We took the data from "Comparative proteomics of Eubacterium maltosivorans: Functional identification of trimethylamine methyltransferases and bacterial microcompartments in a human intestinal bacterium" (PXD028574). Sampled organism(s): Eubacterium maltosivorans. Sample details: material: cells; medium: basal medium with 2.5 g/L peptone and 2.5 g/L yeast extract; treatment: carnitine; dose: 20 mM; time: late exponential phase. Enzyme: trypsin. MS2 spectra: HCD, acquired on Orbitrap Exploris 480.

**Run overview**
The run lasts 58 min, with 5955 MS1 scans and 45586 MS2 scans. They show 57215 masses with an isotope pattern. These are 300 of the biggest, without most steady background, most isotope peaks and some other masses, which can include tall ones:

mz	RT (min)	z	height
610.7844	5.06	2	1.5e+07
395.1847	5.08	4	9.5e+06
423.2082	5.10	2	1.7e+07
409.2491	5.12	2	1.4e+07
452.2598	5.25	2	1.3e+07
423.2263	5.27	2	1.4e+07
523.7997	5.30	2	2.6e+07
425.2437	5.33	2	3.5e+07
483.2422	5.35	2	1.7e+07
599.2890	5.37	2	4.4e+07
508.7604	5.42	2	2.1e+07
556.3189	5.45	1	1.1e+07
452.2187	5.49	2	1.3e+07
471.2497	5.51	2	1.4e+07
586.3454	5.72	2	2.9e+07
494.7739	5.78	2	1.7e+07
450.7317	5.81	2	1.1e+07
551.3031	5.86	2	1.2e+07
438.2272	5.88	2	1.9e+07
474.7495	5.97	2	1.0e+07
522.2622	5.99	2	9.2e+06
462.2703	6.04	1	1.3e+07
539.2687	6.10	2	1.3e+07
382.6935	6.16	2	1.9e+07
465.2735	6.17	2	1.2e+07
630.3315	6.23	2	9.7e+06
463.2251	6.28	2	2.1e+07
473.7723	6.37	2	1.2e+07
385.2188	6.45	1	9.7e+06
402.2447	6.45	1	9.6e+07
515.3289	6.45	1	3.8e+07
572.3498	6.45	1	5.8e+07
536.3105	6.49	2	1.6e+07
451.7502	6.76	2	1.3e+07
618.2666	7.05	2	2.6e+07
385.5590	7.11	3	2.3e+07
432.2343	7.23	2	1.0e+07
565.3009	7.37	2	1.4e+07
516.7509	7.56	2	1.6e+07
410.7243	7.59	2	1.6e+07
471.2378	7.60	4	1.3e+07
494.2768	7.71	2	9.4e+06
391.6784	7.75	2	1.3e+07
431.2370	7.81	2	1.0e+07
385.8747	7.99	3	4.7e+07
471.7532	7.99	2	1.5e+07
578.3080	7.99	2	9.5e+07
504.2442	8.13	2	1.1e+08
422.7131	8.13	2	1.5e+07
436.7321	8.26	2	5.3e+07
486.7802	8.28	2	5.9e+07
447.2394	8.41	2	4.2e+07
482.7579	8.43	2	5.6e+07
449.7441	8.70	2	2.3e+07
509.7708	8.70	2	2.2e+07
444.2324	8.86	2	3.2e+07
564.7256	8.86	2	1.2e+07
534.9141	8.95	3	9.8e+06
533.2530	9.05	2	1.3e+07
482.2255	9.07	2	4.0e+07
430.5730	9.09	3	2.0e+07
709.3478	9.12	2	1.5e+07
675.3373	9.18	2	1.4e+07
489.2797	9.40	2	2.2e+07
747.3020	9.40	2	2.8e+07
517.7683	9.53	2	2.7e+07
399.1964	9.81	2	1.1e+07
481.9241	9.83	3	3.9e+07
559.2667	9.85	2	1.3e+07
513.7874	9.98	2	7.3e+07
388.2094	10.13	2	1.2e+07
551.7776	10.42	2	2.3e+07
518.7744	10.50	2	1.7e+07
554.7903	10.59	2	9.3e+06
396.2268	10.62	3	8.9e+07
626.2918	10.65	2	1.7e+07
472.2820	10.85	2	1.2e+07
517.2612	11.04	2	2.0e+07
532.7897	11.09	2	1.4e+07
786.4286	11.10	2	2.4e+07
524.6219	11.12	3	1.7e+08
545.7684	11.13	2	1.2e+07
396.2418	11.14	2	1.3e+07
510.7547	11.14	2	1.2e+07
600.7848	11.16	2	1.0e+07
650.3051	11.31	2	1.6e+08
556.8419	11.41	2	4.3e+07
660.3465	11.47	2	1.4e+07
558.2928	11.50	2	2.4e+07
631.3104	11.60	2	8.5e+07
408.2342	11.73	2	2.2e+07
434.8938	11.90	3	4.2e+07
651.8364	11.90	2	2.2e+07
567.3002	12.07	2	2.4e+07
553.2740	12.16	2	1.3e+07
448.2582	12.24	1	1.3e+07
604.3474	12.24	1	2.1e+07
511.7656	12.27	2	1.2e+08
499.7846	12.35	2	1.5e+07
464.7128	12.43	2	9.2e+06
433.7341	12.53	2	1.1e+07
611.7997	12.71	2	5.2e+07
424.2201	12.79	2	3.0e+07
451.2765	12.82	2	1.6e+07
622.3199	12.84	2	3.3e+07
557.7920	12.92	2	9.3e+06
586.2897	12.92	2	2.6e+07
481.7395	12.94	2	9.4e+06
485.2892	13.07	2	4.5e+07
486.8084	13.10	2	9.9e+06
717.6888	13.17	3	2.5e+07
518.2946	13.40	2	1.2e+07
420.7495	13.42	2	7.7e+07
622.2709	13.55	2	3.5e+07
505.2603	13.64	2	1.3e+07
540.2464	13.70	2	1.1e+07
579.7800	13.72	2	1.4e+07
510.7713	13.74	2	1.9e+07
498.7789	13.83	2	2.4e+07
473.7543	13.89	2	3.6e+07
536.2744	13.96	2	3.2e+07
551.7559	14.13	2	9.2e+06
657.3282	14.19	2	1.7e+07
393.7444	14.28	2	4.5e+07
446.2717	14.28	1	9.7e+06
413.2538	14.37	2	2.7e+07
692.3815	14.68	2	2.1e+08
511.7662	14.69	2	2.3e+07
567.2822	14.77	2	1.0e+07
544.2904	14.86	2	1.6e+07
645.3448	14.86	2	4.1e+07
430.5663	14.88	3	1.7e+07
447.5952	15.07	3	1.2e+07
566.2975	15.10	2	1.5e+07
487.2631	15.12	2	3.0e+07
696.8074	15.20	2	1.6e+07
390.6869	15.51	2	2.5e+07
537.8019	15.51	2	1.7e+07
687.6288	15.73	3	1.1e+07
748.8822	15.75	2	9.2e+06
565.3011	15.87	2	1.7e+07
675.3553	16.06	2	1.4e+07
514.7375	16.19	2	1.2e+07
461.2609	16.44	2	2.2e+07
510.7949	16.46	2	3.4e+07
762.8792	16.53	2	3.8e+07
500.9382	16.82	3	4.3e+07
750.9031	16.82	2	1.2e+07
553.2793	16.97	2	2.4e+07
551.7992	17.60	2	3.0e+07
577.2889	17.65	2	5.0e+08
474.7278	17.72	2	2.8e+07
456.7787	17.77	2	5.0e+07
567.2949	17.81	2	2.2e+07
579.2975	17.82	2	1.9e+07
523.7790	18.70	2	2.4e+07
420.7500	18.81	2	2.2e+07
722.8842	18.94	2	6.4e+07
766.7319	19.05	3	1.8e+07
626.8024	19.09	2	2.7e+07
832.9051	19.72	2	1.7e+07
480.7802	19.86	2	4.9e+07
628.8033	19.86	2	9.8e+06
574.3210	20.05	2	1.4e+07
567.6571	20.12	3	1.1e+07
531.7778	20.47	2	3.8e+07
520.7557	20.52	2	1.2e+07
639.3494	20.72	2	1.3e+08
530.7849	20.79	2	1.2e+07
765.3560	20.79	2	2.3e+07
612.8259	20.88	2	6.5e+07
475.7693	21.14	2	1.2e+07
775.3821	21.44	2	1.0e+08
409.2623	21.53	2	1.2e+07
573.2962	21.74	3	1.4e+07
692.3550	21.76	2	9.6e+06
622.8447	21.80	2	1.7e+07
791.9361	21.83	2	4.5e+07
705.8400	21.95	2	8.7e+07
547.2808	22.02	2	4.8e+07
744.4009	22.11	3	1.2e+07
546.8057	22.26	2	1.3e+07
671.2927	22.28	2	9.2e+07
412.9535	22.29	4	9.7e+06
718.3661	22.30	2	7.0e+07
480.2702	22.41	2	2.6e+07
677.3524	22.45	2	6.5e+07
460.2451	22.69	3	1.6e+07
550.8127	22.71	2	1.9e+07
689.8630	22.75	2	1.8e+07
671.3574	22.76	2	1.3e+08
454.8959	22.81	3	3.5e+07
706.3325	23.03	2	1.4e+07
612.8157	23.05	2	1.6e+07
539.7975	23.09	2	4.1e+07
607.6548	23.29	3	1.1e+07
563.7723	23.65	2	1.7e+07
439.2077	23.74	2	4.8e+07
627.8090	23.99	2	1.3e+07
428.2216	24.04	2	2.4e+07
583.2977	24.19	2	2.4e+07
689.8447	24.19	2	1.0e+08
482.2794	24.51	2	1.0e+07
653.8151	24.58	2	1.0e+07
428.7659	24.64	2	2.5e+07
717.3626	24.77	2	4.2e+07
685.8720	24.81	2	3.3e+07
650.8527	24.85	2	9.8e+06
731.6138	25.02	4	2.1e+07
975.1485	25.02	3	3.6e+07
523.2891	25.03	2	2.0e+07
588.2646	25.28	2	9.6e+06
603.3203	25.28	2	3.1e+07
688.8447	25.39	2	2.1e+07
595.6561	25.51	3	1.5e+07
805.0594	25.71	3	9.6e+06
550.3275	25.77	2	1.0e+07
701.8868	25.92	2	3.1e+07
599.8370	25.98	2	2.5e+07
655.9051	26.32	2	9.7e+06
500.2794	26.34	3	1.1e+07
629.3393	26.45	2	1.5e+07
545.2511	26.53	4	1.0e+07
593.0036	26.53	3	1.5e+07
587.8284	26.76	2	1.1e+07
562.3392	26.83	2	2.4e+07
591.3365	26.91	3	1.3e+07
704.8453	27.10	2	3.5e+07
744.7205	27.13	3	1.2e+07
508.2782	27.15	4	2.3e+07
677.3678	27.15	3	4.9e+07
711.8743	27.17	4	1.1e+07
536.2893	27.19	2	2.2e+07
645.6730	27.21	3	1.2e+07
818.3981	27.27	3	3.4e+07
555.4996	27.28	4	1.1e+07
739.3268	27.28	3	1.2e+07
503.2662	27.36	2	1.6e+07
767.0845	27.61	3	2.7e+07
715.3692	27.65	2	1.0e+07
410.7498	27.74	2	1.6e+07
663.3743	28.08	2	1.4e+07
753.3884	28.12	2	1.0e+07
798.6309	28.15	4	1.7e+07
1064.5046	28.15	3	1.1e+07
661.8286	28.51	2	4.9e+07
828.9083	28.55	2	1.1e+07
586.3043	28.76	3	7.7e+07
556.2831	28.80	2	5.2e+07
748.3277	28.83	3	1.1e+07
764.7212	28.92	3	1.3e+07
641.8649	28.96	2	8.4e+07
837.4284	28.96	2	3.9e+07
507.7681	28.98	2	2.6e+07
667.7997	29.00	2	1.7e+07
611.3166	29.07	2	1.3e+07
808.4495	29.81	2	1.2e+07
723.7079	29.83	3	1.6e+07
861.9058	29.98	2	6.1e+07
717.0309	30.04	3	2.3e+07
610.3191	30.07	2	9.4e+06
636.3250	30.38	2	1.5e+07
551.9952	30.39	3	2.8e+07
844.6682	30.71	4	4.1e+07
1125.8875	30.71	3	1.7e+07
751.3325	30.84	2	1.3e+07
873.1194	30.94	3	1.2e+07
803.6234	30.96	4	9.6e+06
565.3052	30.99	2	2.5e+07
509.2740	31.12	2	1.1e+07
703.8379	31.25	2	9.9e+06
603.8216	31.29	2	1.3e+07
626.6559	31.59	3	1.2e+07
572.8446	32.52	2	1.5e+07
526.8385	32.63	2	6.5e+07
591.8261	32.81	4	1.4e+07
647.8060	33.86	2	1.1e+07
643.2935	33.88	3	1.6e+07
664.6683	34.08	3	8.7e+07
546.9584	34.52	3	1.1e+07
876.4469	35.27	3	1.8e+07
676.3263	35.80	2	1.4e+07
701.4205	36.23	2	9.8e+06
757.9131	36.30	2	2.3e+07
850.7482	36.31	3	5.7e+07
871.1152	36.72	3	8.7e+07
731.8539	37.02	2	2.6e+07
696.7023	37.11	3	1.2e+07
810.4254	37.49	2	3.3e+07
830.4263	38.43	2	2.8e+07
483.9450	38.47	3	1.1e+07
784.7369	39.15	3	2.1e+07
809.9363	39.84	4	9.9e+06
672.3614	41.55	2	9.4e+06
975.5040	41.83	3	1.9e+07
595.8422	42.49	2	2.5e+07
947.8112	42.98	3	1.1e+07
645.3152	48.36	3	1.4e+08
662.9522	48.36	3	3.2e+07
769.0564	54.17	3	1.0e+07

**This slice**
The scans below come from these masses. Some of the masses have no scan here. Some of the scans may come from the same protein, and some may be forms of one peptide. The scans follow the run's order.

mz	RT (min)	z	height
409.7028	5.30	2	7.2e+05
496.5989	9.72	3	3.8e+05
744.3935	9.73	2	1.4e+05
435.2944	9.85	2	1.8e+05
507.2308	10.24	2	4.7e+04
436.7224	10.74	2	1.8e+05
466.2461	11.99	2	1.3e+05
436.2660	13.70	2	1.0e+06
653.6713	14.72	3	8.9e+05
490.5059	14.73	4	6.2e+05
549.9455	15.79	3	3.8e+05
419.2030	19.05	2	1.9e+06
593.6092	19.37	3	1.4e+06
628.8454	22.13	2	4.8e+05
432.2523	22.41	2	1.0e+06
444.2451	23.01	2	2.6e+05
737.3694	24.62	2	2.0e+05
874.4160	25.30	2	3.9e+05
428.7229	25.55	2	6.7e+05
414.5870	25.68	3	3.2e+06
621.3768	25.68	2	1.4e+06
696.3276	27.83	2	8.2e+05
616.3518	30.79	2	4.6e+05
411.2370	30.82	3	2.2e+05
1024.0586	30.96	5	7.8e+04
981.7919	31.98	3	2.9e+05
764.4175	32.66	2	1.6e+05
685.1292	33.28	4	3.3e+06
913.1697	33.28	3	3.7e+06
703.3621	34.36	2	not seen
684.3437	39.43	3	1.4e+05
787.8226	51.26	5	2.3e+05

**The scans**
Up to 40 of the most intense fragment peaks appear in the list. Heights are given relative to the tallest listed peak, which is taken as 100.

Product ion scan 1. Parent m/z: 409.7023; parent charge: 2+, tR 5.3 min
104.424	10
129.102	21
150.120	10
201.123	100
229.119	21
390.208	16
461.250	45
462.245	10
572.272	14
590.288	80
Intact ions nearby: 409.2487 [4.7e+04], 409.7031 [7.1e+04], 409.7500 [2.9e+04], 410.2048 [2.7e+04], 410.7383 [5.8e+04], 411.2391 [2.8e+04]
Ion assignments: [(390.208, "y3 +SQR"), (461.250, "y4 +A"), (590.288, "y5 +E"), (229.119, "b2 +DL"), (572.272, "y5-H2O"), (201.123, "a2")]
Top candidate: DLEASQR [0.99]
Source protein: Type 1 encapsulin shell protein (CPZ25_005460, A0A4P9C5Y2)

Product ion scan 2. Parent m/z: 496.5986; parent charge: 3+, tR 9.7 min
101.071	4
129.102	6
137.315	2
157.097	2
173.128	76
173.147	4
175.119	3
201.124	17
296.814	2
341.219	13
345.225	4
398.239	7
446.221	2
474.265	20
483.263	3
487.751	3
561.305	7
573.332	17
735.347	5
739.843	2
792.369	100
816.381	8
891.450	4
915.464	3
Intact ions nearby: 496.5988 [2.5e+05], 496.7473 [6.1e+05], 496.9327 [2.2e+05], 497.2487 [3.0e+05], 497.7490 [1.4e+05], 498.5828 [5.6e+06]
Ion assignments: [(175.119, "y1 +R"), (345.225, "y3 +AV"), (474.265, "y4 +E"), (573.332, "y5 +V"), (816.381, "b9"), (915.464, "b10 +V")]
Top candidate: TKGEAGTGNVVEAVR [0.90]
Source protein: Pyridoxal 5'-phosphate synthase subunit PdxS (pdxS, A0A4P9CBJ8)

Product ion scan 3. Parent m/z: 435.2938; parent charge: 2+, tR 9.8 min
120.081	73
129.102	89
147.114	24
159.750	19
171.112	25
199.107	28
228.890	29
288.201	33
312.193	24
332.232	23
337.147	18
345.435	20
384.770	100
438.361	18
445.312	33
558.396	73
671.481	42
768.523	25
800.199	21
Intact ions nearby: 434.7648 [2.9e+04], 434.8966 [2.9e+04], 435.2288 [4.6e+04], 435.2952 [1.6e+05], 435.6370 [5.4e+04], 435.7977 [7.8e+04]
Ion assignments: [(147.114, "y1 +K"), (332.232, "y3 +GK"), (445.312, "y4 +I"), (558.396, "y5 +I"), (671.481, "y6 +L"), (768.523, "y7 +P"), (384.770, "y7²⁺"), (199.107, "b2 +TP"), (312.193, "b3 +L"), (129.102, "y1-H2O"), (171.112, "a2")]
Top candidate: TPLIIGKK [0.99]
Source protein: Amidophosphoribosyltransferase (CPZ25_004820, A0A2A5TA39)

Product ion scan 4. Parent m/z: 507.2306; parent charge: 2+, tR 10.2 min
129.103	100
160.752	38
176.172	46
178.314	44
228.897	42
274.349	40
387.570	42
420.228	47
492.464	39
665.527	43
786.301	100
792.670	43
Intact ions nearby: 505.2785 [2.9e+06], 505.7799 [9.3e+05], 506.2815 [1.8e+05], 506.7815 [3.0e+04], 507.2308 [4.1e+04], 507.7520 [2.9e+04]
Ion assignments: [(786.301, "y6")]
Top candidate: KVCEFCER [0.55]; alternatively other [0.45]
Source protein: Small ribosomal subunit protein bS18 (rpsR, A0A4P9C9Q1), if the peptide is right

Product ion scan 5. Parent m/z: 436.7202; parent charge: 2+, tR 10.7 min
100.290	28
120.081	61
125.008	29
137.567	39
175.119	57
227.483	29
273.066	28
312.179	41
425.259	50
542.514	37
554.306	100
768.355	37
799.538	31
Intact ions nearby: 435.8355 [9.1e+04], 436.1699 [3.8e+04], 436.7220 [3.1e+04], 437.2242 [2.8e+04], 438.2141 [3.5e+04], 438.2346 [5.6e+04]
Ion assignments: [(175.119, "y1 +R"), (312.179, "y2 +H"), (425.259, "y3 +L"), (554.306, "y4 +E"), (120.081, "immonium F")]
Top candidate: NGFELHR [0.99]
Source protein: Class I SAM-dependent methyltransferase (CPZ25_002195, A0A4P9C673)

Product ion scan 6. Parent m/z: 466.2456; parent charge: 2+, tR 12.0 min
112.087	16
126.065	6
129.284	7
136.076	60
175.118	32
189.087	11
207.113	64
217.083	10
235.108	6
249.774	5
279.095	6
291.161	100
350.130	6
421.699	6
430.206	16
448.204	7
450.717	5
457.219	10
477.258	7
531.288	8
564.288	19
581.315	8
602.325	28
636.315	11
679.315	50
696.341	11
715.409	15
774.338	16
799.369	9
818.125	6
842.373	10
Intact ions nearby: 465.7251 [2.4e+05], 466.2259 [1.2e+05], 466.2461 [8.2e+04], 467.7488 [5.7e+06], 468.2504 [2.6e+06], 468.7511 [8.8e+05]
Ion assignments: [(175.118, "y1 +R"), (531.288, "y4 +ELN"), (602.325, "y5 +A"), (715.409, "y6 +I"), (217.083, "b2 +SE"), (189.087, "a2"), (112.087, "immonium R-NH3")]
Top candidate: SEIAELNR [0.80]; alternatively other [0.20]

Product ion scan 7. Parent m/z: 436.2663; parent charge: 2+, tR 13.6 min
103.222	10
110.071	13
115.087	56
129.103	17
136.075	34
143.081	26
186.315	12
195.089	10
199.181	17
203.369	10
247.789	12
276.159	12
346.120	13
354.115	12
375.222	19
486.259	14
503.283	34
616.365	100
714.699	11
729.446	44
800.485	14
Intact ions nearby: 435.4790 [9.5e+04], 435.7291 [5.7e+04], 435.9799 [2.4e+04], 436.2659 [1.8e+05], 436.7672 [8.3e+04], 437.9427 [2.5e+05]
Ion assignments: [(276.159, "y2 +EK"), (375.222, "y3 +V"), (503.283, "y4 +Q"), (616.365, "y5 +L"), (729.446, "y6 +I"), (800.485, "y7 +A"), (143.081, "b2 +AA"), (129.103, "y1-H2O"), (486.259, "y4-NH3"), (115.087, "a2")]
Top candidate: AAILQVEK [0.99]
Source protein: GatB/YqeY domain-containing protein (CPZ25_017450, A0A4P9CDS7)

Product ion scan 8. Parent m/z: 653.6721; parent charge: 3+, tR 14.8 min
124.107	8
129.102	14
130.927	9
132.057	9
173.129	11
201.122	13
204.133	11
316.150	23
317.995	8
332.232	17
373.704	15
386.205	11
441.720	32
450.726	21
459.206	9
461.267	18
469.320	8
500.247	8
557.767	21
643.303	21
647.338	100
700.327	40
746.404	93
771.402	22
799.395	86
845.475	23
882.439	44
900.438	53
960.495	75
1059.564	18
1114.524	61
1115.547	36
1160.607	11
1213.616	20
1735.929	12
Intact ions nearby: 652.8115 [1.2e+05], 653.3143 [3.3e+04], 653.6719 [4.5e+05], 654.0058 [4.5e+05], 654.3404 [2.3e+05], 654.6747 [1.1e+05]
Ion assignments: [(204.133, "y2 +GK"), (332.232, "y3 +K"), (461.267, "y4 +E"), (647.338, "y6 +GE"), (746.404, "y7 +V"), (373.704, "y7²⁺"), (845.475, "y8 +V"), (960.495, "y9 +D"), (1059.564, "y10 +V"), (1160.607, "y11 +T"), (643.303, "b5"), (700.327, "b6 +G"), (799.395, "b7 +V"), (900.438, "b8 +T"), (450.726, "b8²⁺"), (1114.524, "b10 +VD"), (557.767, "b10²⁺"), (1213.616, "b11 +V"), (129.102, "y1-H2O"), (882.439, "b8-H2O"), (441.720, "b8-H2O²⁺"), (771.402, "a7"), (173.129, "VT-CO internal"), (201.122, "VT internal"), (316.150, "TVD internal")]
Top candidate: LREEDGVTVDVVGEEKGK [0.99]
Source protein: Type 1 glutamine amidotransferase (CPZ25_011030, A0A4P9C8I1)

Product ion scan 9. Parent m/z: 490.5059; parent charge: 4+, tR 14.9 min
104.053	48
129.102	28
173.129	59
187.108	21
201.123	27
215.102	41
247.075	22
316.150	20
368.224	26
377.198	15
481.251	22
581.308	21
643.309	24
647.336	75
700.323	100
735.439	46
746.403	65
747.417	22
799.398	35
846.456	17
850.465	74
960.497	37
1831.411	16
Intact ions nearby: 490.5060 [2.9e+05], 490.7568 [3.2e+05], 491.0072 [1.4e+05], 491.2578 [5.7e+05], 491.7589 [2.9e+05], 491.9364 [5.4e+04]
The same neutral mass as scan 8, at another charge and at about the same time. The peaks in common include scan 8's b5, b6, b7, y6, y7 and y9.
Ion assignments: [(647.336, "y6"), (746.403, "y7 +V"), (960.497, "y9 +DV"), (643.309, "b5"), (700.323, "b6 +G"), (799.398, "b7 +V"), (129.102, "y1-H2O"), (187.108, "y2-NH3"), (173.129, "VT-CO internal"), (201.123, "VT internal"), (215.102, "VD internal"), (316.150, "TVD internal")]
Top candidate: LREEDGVTVDVVGEEKGK [0.90]
Source protein: Type 1 glutamine amidotransferase (CPZ25_011030, A0A4P9C8I1)

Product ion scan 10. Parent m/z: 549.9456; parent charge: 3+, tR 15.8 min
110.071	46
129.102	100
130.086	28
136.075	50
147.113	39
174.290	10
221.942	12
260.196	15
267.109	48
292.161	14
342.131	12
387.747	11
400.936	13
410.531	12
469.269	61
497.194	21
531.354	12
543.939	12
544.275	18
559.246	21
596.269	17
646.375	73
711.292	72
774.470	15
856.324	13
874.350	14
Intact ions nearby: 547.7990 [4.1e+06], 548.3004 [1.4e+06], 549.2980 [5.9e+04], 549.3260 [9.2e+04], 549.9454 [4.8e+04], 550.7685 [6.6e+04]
Ion assignments: [(147.113, "y1 +K"), (260.196, "y2 +L"), (531.354, "y5 +VAT"), (646.375, "y6 +D"), (774.470, "y7 +K"), (387.747, "y7²⁺"), (469.269, "y8²⁺ +Y"), (267.109, "b2 +HE"), (497.194, "b4 +TE"), (596.269, "b5 +V"), (711.292, "b6 +D"), (874.350, "b7 +Y"), (559.246, "b9²⁺ +KD"), (129.102, "y1-H2O"), (130.086, "y1-NH3"), (543.939, "precursor-H2O³⁺"), (544.275, "precursor-NH3³⁺"), (110.071, "immonium H"), (136.075, "immonium Y")]
Top candidate: HETEVDYKDVATLK [0.99]
Source protein: Small ribosomal subunit protein bS18 (rpsR, A0A4P9C9Q1)

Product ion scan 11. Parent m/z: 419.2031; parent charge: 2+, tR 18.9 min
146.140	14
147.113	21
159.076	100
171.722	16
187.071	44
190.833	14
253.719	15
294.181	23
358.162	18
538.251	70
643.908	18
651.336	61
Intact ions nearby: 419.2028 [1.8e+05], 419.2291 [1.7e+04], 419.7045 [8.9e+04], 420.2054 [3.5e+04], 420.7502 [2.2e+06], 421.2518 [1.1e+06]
Ion assignments: [(147.113, "y1 +K"), (294.181, "y2 +F"), (538.251, "y4 +DE"), (651.336, "y5 +L"), (187.071, "b2 +DA"), (159.076, "a2"), (358.162, "LDE internal")]
Top candidate: DALDEFK [0.98]
Source protein: GatB/YqeY domain-containing protein (CPZ25_017450, A0A4P9CDS7)

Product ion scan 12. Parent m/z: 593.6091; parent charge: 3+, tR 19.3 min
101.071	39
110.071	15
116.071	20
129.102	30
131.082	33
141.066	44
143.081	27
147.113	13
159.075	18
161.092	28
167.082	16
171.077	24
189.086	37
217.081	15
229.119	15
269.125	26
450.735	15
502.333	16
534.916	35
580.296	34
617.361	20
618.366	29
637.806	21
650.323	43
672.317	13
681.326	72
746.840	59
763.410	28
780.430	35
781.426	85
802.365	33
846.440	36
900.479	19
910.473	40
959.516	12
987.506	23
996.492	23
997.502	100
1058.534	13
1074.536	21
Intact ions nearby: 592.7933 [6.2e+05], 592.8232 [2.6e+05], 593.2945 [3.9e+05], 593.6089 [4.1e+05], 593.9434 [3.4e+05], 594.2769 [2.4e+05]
Ion assignments: [(147.113, "y1 +K"), (650.323, "y6"), (763.410, "y7 +L"), (900.479, "y8 +H"), (450.735, "y8²⁺"), (987.506, "y9 +S"), (1058.534, "y10 +A"), (580.296, "y11²⁺ +T"), (637.806, "y12²⁺ +D"), (681.326, "y13²⁺ +S"), (746.840, "y14²⁺ +M"), (159.075, "b2 +GT"), (129.102, "y1-H2O"), (672.317, "y13-H2O²⁺"), (802.365, "y15-NH3²⁺"), (141.066, "b2-H2O"), (269.125, "b3-H2O"), (131.082, "a2"), (189.086, "DT-CO internal"), (217.081, "DT internal"), (101.071, "immonium Q"), (110.071, "immonium H")]
Top candidate: GTQMSDTASHLFNNGAK [0.99]
Source protein: Amidophosphoribosyltransferase (CPZ25_004820, A0A2A5TA39)

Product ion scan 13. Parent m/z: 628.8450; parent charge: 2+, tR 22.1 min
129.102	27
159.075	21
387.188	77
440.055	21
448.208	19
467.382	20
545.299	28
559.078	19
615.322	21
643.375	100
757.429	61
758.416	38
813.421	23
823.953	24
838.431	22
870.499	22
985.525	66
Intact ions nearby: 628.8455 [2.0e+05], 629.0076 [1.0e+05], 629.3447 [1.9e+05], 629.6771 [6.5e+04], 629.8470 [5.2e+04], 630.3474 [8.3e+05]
Ion assignments: [(643.375, "y7"), (757.429, "y8 +N"), (870.499, "y9 +I"), (985.525, "y10 +D"), (159.075, "b2 +TG"), (387.188, "b4 +ID"), (129.102, "y1-H2O")]
Top candidate: TGIDINPGATIGK [0.90]
Source protein: Serine acetyltransferase (CPZ25_005135, A0A4P9C5J0)

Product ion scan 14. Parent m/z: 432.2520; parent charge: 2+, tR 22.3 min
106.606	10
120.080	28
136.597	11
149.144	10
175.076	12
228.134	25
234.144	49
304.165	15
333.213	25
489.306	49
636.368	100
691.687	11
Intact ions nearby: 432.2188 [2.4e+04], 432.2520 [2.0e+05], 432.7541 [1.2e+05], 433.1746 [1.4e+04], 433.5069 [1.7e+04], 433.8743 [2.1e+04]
Ion assignments: [(234.144, "y2 +SK"), (333.213, "y3 +V"), (489.306, "y5 +GV"), (636.368, "y6 +F"), (228.134, "b3 +GGI"), (304.165, "FGV internal"), (120.080, "immonium F")]
Top candidate: GGIFGVVSK [0.99]
Source protein: Amidophosphoribosyltransferase (CPZ25_004820, A0A2A5TA39)

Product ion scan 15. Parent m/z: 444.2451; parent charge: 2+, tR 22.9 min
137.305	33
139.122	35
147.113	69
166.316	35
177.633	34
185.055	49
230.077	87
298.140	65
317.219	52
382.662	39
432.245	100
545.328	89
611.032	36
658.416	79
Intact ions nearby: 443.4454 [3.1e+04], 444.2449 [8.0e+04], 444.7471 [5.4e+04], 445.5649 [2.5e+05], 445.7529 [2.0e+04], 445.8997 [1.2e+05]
Ion assignments: [(147.113, "y1 +K"), (317.219, "y3 +GI"), (432.245, "y4 +D"), (545.328, "y5 +L"), (658.416, "y6 +L"), (230.077, "b2 +DN")]
Top candidate: DNLLDGIK [0.99]
Source protein: Amidophosphoribosyltransferase (CPZ25_004820, A0A2A5TA39)

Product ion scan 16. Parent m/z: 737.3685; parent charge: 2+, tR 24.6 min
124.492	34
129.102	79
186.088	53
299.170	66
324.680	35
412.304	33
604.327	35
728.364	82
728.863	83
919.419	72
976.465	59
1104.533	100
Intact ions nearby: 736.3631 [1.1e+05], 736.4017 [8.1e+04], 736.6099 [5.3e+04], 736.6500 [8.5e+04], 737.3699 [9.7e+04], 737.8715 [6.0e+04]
Ion assignments: [(604.327, "y5"), (976.465, "y8 +GEW"), (1104.533, "y10 +GA"), (186.088, "b2 +QG"), (299.170, "b3 +L"), (129.102, "y1-H2O"), (728.364, "precursor-H2O²⁺"), (728.863, "precursor-NH3²⁺")]
Top candidate: QGLAGAGEWSELQK [0.90]
Source protein: Class I SAM-dependent methyltransferase (CPZ25_002195, A0A4P9C673)

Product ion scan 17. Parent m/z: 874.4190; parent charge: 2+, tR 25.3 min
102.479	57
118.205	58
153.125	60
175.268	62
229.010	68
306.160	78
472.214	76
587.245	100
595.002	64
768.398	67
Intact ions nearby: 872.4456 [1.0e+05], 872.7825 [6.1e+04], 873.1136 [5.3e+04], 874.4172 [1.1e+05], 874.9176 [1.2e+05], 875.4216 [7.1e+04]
Ion assignments: [(306.160, "y2 +MR"), (472.214, "b4"), (587.245, "b5 +D")]
Top candidate: AERDDLIAQTEAEMR [0.60]; alternatively other [0.40]
Source protein: GatB/YqeY domain-containing protein (CPZ25_017450, A0A4P9CDS7), if the peptide is right

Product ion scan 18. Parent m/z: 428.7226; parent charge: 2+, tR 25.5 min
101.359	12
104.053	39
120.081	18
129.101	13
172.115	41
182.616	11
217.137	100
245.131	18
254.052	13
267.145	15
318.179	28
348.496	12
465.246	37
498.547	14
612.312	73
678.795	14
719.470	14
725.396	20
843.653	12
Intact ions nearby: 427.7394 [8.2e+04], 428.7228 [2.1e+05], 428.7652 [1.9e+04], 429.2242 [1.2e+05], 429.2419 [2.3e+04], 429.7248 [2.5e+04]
Ion assignments: [(318.179, "y3 +GNK"), (465.246, "y4 +F"), (612.312, "y5 +F"), (725.396, "y6 +I"), (245.131, "b2 +MI"), (129.101, "y1-H2O"), (217.137, "a2"), (104.053, "immonium M"), (120.081, "immonium F")]
Top candidate: MIFFGNK [0.99]
Source protein: Type 1 encapsulin shell protein (CPZ25_005460, A0A4P9C5Y2)

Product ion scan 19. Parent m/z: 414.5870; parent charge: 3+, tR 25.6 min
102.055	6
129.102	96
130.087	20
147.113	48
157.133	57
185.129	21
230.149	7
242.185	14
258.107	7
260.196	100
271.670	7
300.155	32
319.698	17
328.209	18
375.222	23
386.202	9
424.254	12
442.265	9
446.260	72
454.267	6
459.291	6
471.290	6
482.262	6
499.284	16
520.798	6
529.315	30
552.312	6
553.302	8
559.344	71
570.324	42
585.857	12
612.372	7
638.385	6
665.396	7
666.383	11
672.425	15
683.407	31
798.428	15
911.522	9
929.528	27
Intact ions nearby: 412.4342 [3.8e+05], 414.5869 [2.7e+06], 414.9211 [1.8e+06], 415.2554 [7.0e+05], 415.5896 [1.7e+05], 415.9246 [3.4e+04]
Ion assignments: [(147.113, "y1 +K"), (260.196, "y2 +L"), (375.222, "y3 +D"), (446.260, "y4 +A"), (559.344, "y5 +L"), (672.425, "y6 +L"), (929.528, "y8 +EQ"), (529.315, "y9²⁺ +K"), (585.857, "y10²⁺ +L"), (185.129, "b2 +AL"), (442.265, "b4 +KE"), (570.324, "b5 +Q"), (683.407, "b6 +L"), (129.102, "y1-H2O"), (130.087, "y1-NH3"), (242.185, "y2-H2O"), (911.522, "y8-H2O"), (520.798, "y9-NH3²⁺"), (424.254, "b4-H2O"), (552.312, "b5-H2O"), (553.302, "b5-NH3"), (665.396, "b6-H2O"), (666.383, "b6-NH3"), (157.133, "a2"), (258.107, "EQ internal"), (300.155, "LAD internal"), (386.202, "KEQ internal"), (499.284, "LKEQ internal"), (102.055, "immonium E")]
Top candidate: ALKEQLLADLK [0.99]
Source protein: GatB/YqeY domain-containing protein (CPZ25_017450, A0A4P9CDS7)

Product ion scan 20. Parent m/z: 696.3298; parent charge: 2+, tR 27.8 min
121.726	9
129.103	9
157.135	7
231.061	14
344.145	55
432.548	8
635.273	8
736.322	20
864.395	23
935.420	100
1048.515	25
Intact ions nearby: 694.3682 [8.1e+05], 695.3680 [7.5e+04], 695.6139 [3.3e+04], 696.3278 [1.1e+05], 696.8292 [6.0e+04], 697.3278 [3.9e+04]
Ion assignments: [(635.273, "y5"), (736.322, "y6 +T"), (864.395, "y7 +Q"), (935.420, "y8 +A"), (1048.515, "y9 +I"), (231.061, "b2 +DD"), (344.145, "b3 +L")]
Top candidate: DDLIAQTEAEMR [0.99]
Source protein: GatB/YqeY domain-containing protein (CPZ25_017450, A0A4P9CDS7)

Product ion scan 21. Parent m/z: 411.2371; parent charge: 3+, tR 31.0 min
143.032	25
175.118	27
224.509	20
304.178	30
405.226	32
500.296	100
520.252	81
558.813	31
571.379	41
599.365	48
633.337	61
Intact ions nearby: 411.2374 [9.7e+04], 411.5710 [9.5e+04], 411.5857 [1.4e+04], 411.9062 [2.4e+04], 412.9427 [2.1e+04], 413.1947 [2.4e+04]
Ion assignments: [(175.118, "y1 +R"), (405.226, "y3 +MV"), (520.252, "y4 +D"), (633.337, "y5 +L"), (304.178, "b2 +RF"), (500.296, "b4 +PV"), (599.365, "b5 +V")]
Top candidate: RFPVVLDMVR [0.99]
Source protein: Type 1 glutamine amidotransferase (CPZ25_011030, A0A4P9C8I1)

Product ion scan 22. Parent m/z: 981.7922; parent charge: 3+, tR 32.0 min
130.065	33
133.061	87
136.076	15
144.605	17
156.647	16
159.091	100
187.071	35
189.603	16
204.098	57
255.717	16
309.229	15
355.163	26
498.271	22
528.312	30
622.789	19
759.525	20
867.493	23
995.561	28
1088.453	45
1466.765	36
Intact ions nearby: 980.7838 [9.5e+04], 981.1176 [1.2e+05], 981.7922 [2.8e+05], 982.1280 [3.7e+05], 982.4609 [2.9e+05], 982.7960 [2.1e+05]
Ion assignments: [(133.061, "y1 +N"), (204.098, "y2 +A"), (528.312, "b5"), (867.493, "b8 +PEL"), (995.561, "b9 +Q"), (498.271, "b9²⁺"), (1466.765, "b14"), (187.071, "y2-NH3"), (355.163, "EPQ internal"), (159.091, "immonium W")]
Top candidate: VSVKNPELQVEGGEPQEVEENFDWAN [0.60]; alternatively other [0.40]
Source protein: Serine acetyltransferase (CPZ25_005135, A0A4P9C5J0), if the peptide is right

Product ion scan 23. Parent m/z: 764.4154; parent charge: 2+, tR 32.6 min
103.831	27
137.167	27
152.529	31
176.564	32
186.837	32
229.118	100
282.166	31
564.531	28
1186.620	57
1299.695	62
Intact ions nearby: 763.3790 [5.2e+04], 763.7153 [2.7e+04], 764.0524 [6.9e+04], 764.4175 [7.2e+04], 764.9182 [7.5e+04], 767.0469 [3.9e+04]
Ion assignments: [(1186.620, "y11"), (1299.695, "y12 +L"), (229.118, "b2 +VE")]
Top candidate: VELGDAEIQEIIAK [0.60]; alternatively other [0.40]
Source protein: GatB/YqeY domain-containing protein (CPZ25_017450, A0A4P9CDS7), if the peptide is right

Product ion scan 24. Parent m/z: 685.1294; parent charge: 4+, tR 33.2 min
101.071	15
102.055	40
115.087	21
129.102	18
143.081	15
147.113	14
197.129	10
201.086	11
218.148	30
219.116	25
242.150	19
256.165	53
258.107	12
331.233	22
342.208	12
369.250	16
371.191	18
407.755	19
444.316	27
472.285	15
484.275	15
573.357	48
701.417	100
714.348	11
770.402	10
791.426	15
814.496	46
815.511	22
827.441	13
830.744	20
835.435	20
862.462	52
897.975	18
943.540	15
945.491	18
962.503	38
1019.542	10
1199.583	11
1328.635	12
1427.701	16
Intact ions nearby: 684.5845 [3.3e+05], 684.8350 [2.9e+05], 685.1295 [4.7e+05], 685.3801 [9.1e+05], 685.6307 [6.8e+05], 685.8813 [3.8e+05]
Ion assignments: [(147.113, "y1 +K"), (218.148, "y2 +A"), (331.233, "y3 +I"), (444.316, "y4 +I"), (573.357, "y5 +E"), (701.417, "y6 +Q"), (814.496, "y7 +I"), (407.755, "y7²⁺"), (943.540, "y8 +E"), (472.285, "y8²⁺"), (143.081, "b2 +AA"), (256.165, "b3 +I"), (369.250, "b4 +L"), (862.462, "b16²⁺"), (897.975, "b17²⁺ +A"), (962.503, "b18²⁺ +E"), (129.102, "y1-H2O"), (342.208, "y6-H2O²⁺"), (115.087, "a2"), (201.086, "AE internal"), (242.150, "LQ internal"), (258.107, "QE internal"), (371.191, "EIQ internal"), (484.275, "IQEI internal"), (101.071, "immonium Q"), (102.055, "immonium E")]
Top candidate: AAILQVEKDNKVELGDAEIQEIIAK [0.99]
Source protein: GatB/YqeY domain-containing protein (CPZ25_017450, A0A4P9CDS7)

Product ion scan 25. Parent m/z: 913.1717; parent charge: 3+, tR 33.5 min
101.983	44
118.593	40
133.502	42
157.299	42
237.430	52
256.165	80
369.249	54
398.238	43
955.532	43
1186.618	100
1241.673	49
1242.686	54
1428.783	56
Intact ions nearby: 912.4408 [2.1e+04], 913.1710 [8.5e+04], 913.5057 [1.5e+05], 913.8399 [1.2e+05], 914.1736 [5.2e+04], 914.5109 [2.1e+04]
Ion assignments: [(1186.618, "y11"), (1241.673, "y22²⁺"), (256.165, "b3 +AAI"), (369.249, "b4 +L")]
Top candidate: AAILQVEKDNKVELGDAEIQEIIAK [0.60]; alternatively other [0.40]
Source protein: GatB/YqeY domain-containing protein (CPZ25_017450, A0A4P9CDS7), if the peptide is right

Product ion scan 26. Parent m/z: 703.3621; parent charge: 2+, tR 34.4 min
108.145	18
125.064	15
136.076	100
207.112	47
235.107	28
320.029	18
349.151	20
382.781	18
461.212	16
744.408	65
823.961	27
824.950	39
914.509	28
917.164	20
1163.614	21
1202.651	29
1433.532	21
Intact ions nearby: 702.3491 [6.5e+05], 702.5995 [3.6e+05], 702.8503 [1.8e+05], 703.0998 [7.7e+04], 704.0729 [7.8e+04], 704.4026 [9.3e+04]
Ion assignments: [(744.408, "y6"), (914.509, "y8 +GI")]
Top candidate: SAGEFGIPLEMVR [0.60]; alternatively other [0.40]
Source protein: Nitroreductase Nfs (CPZ25_019165, A0A4P9CEK8), if the peptide is right

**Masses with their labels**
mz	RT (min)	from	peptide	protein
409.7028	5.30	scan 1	DLEASQR	Type 1 encapsulin shell protein (A0A4P9C5Y2)
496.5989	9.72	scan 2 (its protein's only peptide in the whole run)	TKGEAGTGNVVEAVR	pdxS (rests on one peptide)
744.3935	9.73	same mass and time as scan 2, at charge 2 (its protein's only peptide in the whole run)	TKGEAGTGNVVEAVR	pdxS (rests on one peptide)
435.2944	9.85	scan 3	TPLIIGKK	Amidophosphoribosyltransferase (A0A2A5TA39)
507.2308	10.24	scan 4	KVCEFCER (uncertain)	rpsR, if the peptide is right
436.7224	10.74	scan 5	NGFELHR	Class I SAM-dependent methyltransferase (A0A4P9C673)
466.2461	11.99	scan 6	SEIAELNR (uncertain)	-
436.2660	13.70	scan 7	AAILQVEK	GatB/YqeY domain-containing protein (A0A4P9CDS7)
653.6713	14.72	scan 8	LREEDGVTVDVVGEEKGK	Type 1 glutamine amidotransferase (A0A4P9C8I1)
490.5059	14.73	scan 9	LREEDGVTVDVVGEEKGK	Type 1 glutamine amidotransferase (A0A4P9C8I1)
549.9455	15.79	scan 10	HETEVDYKDVATLK	rpsR
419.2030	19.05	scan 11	DALDEFK	GatB/YqeY domain-containing protein (A0A4P9CDS7)
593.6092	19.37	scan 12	GTQMSDTASHLFNNGAK	Amidophosphoribosyltransferase (A0A2A5TA39)
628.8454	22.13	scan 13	TGIDINPGATIGK	Serine acetyltransferase (A0A4P9C5J0)
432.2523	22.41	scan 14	GGIFGVVSK	Amidophosphoribosyltransferase (A0A2A5TA39)
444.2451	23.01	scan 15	DNLLDGIK	Amidophosphoribosyltransferase (A0A2A5TA39)
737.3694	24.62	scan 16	QGLAGAGEWSELQK	Class I SAM-dependent methyltransferase (A0A4P9C673)
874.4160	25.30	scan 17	AERDDLIAQTEAEMR (uncertain)	GatB/YqeY domain-containing protein (A0A4P9CDS7), if the peptide is right
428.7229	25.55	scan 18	MIFFGNK	Type 1 encapsulin shell protein (A0A4P9C5Y2)
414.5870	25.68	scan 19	ALKEQLLADLK	GatB/YqeY domain-containing protein (A0A4P9CDS7)
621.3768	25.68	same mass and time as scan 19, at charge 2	ALKEQLLADLK	GatB/YqeY domain-containing protein (A0A4P9CDS7)
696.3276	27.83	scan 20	DDLIAQTEAEMR	GatB/YqeY domain-containing protein (A0A4P9CDS7)
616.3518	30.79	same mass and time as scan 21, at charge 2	RFPVVLDMVR	Type 1 glutamine amidotransferase (A0A4P9C8I1)
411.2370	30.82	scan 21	RFPVVLDMVR	Type 1 glutamine amidotransferase (A0A4P9C8I1)
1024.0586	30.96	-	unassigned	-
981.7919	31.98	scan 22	VSVKNPELQVEGGEPQEVEENFDWAN (uncertain)	Serine acetyltransferase (A0A4P9C5J0), if the peptide is right
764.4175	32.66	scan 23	VELGDAEIQEIIAK (uncertain)	GatB/YqeY domain-containing protein (A0A4P9CDS7), if the peptide is right
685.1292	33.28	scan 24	AAILQVEKDNKVELGDAEIQEIIAK	GatB/YqeY domain-containing protein (A0A4P9CDS7)
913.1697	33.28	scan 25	AAILQVEKDNKVELGDAEIQEIIAK (uncertain)	GatB/YqeY domain-containing protein (A0A4P9CDS7), if the peptide is right
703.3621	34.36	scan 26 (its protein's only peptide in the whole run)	SAGEFGIPLEMVR (uncertain)	Nitroreductase Nfs (A0A4P9CEK8), if the peptide is right (rests on one peptide)
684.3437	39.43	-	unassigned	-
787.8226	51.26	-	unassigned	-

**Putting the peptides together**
- Scans 1 and 18: 2 peptides of Type 1 encapsulin shell protein (CPZ25_005460, A0A4P9C5Y2). These scans cover residues 89-95 and 119-125 of its 269 residues.
- Scans 3, 12, 14 and 15: 4 peptides of Amidophosphoribosyltransferase (CPZ25_004820, A0A2A5TA39). These scans cover residues 2-10, 140-147, 177-184 and 351-367 of its 469 residues.
- Scans 5 and 16: 2 peptides of Class I SAM-dependent methyltransferase (CPZ25_002195, A0A4P9C673). These scans cover residues 23-36 and 204-210 of its 243 residues.
- Scans 7, 11, 19, 20 and 24: 5 peptides of GatB/YqeY domain-containing protein (CPZ25_017450, A0A4P9CDS7). These scans cover residues 2-12, 31-55, 62-68 and 73-84 of its 147 residues. Scans 17, 23 and 25 may belong here too.
- Scans 8, 9 and 21: 2 peptides of Type 1 glutamine amidotransferase (CPZ25_011030, A0A4P9C8I1). These scans cover residues 25-42 and 82-91 of its 171 residues.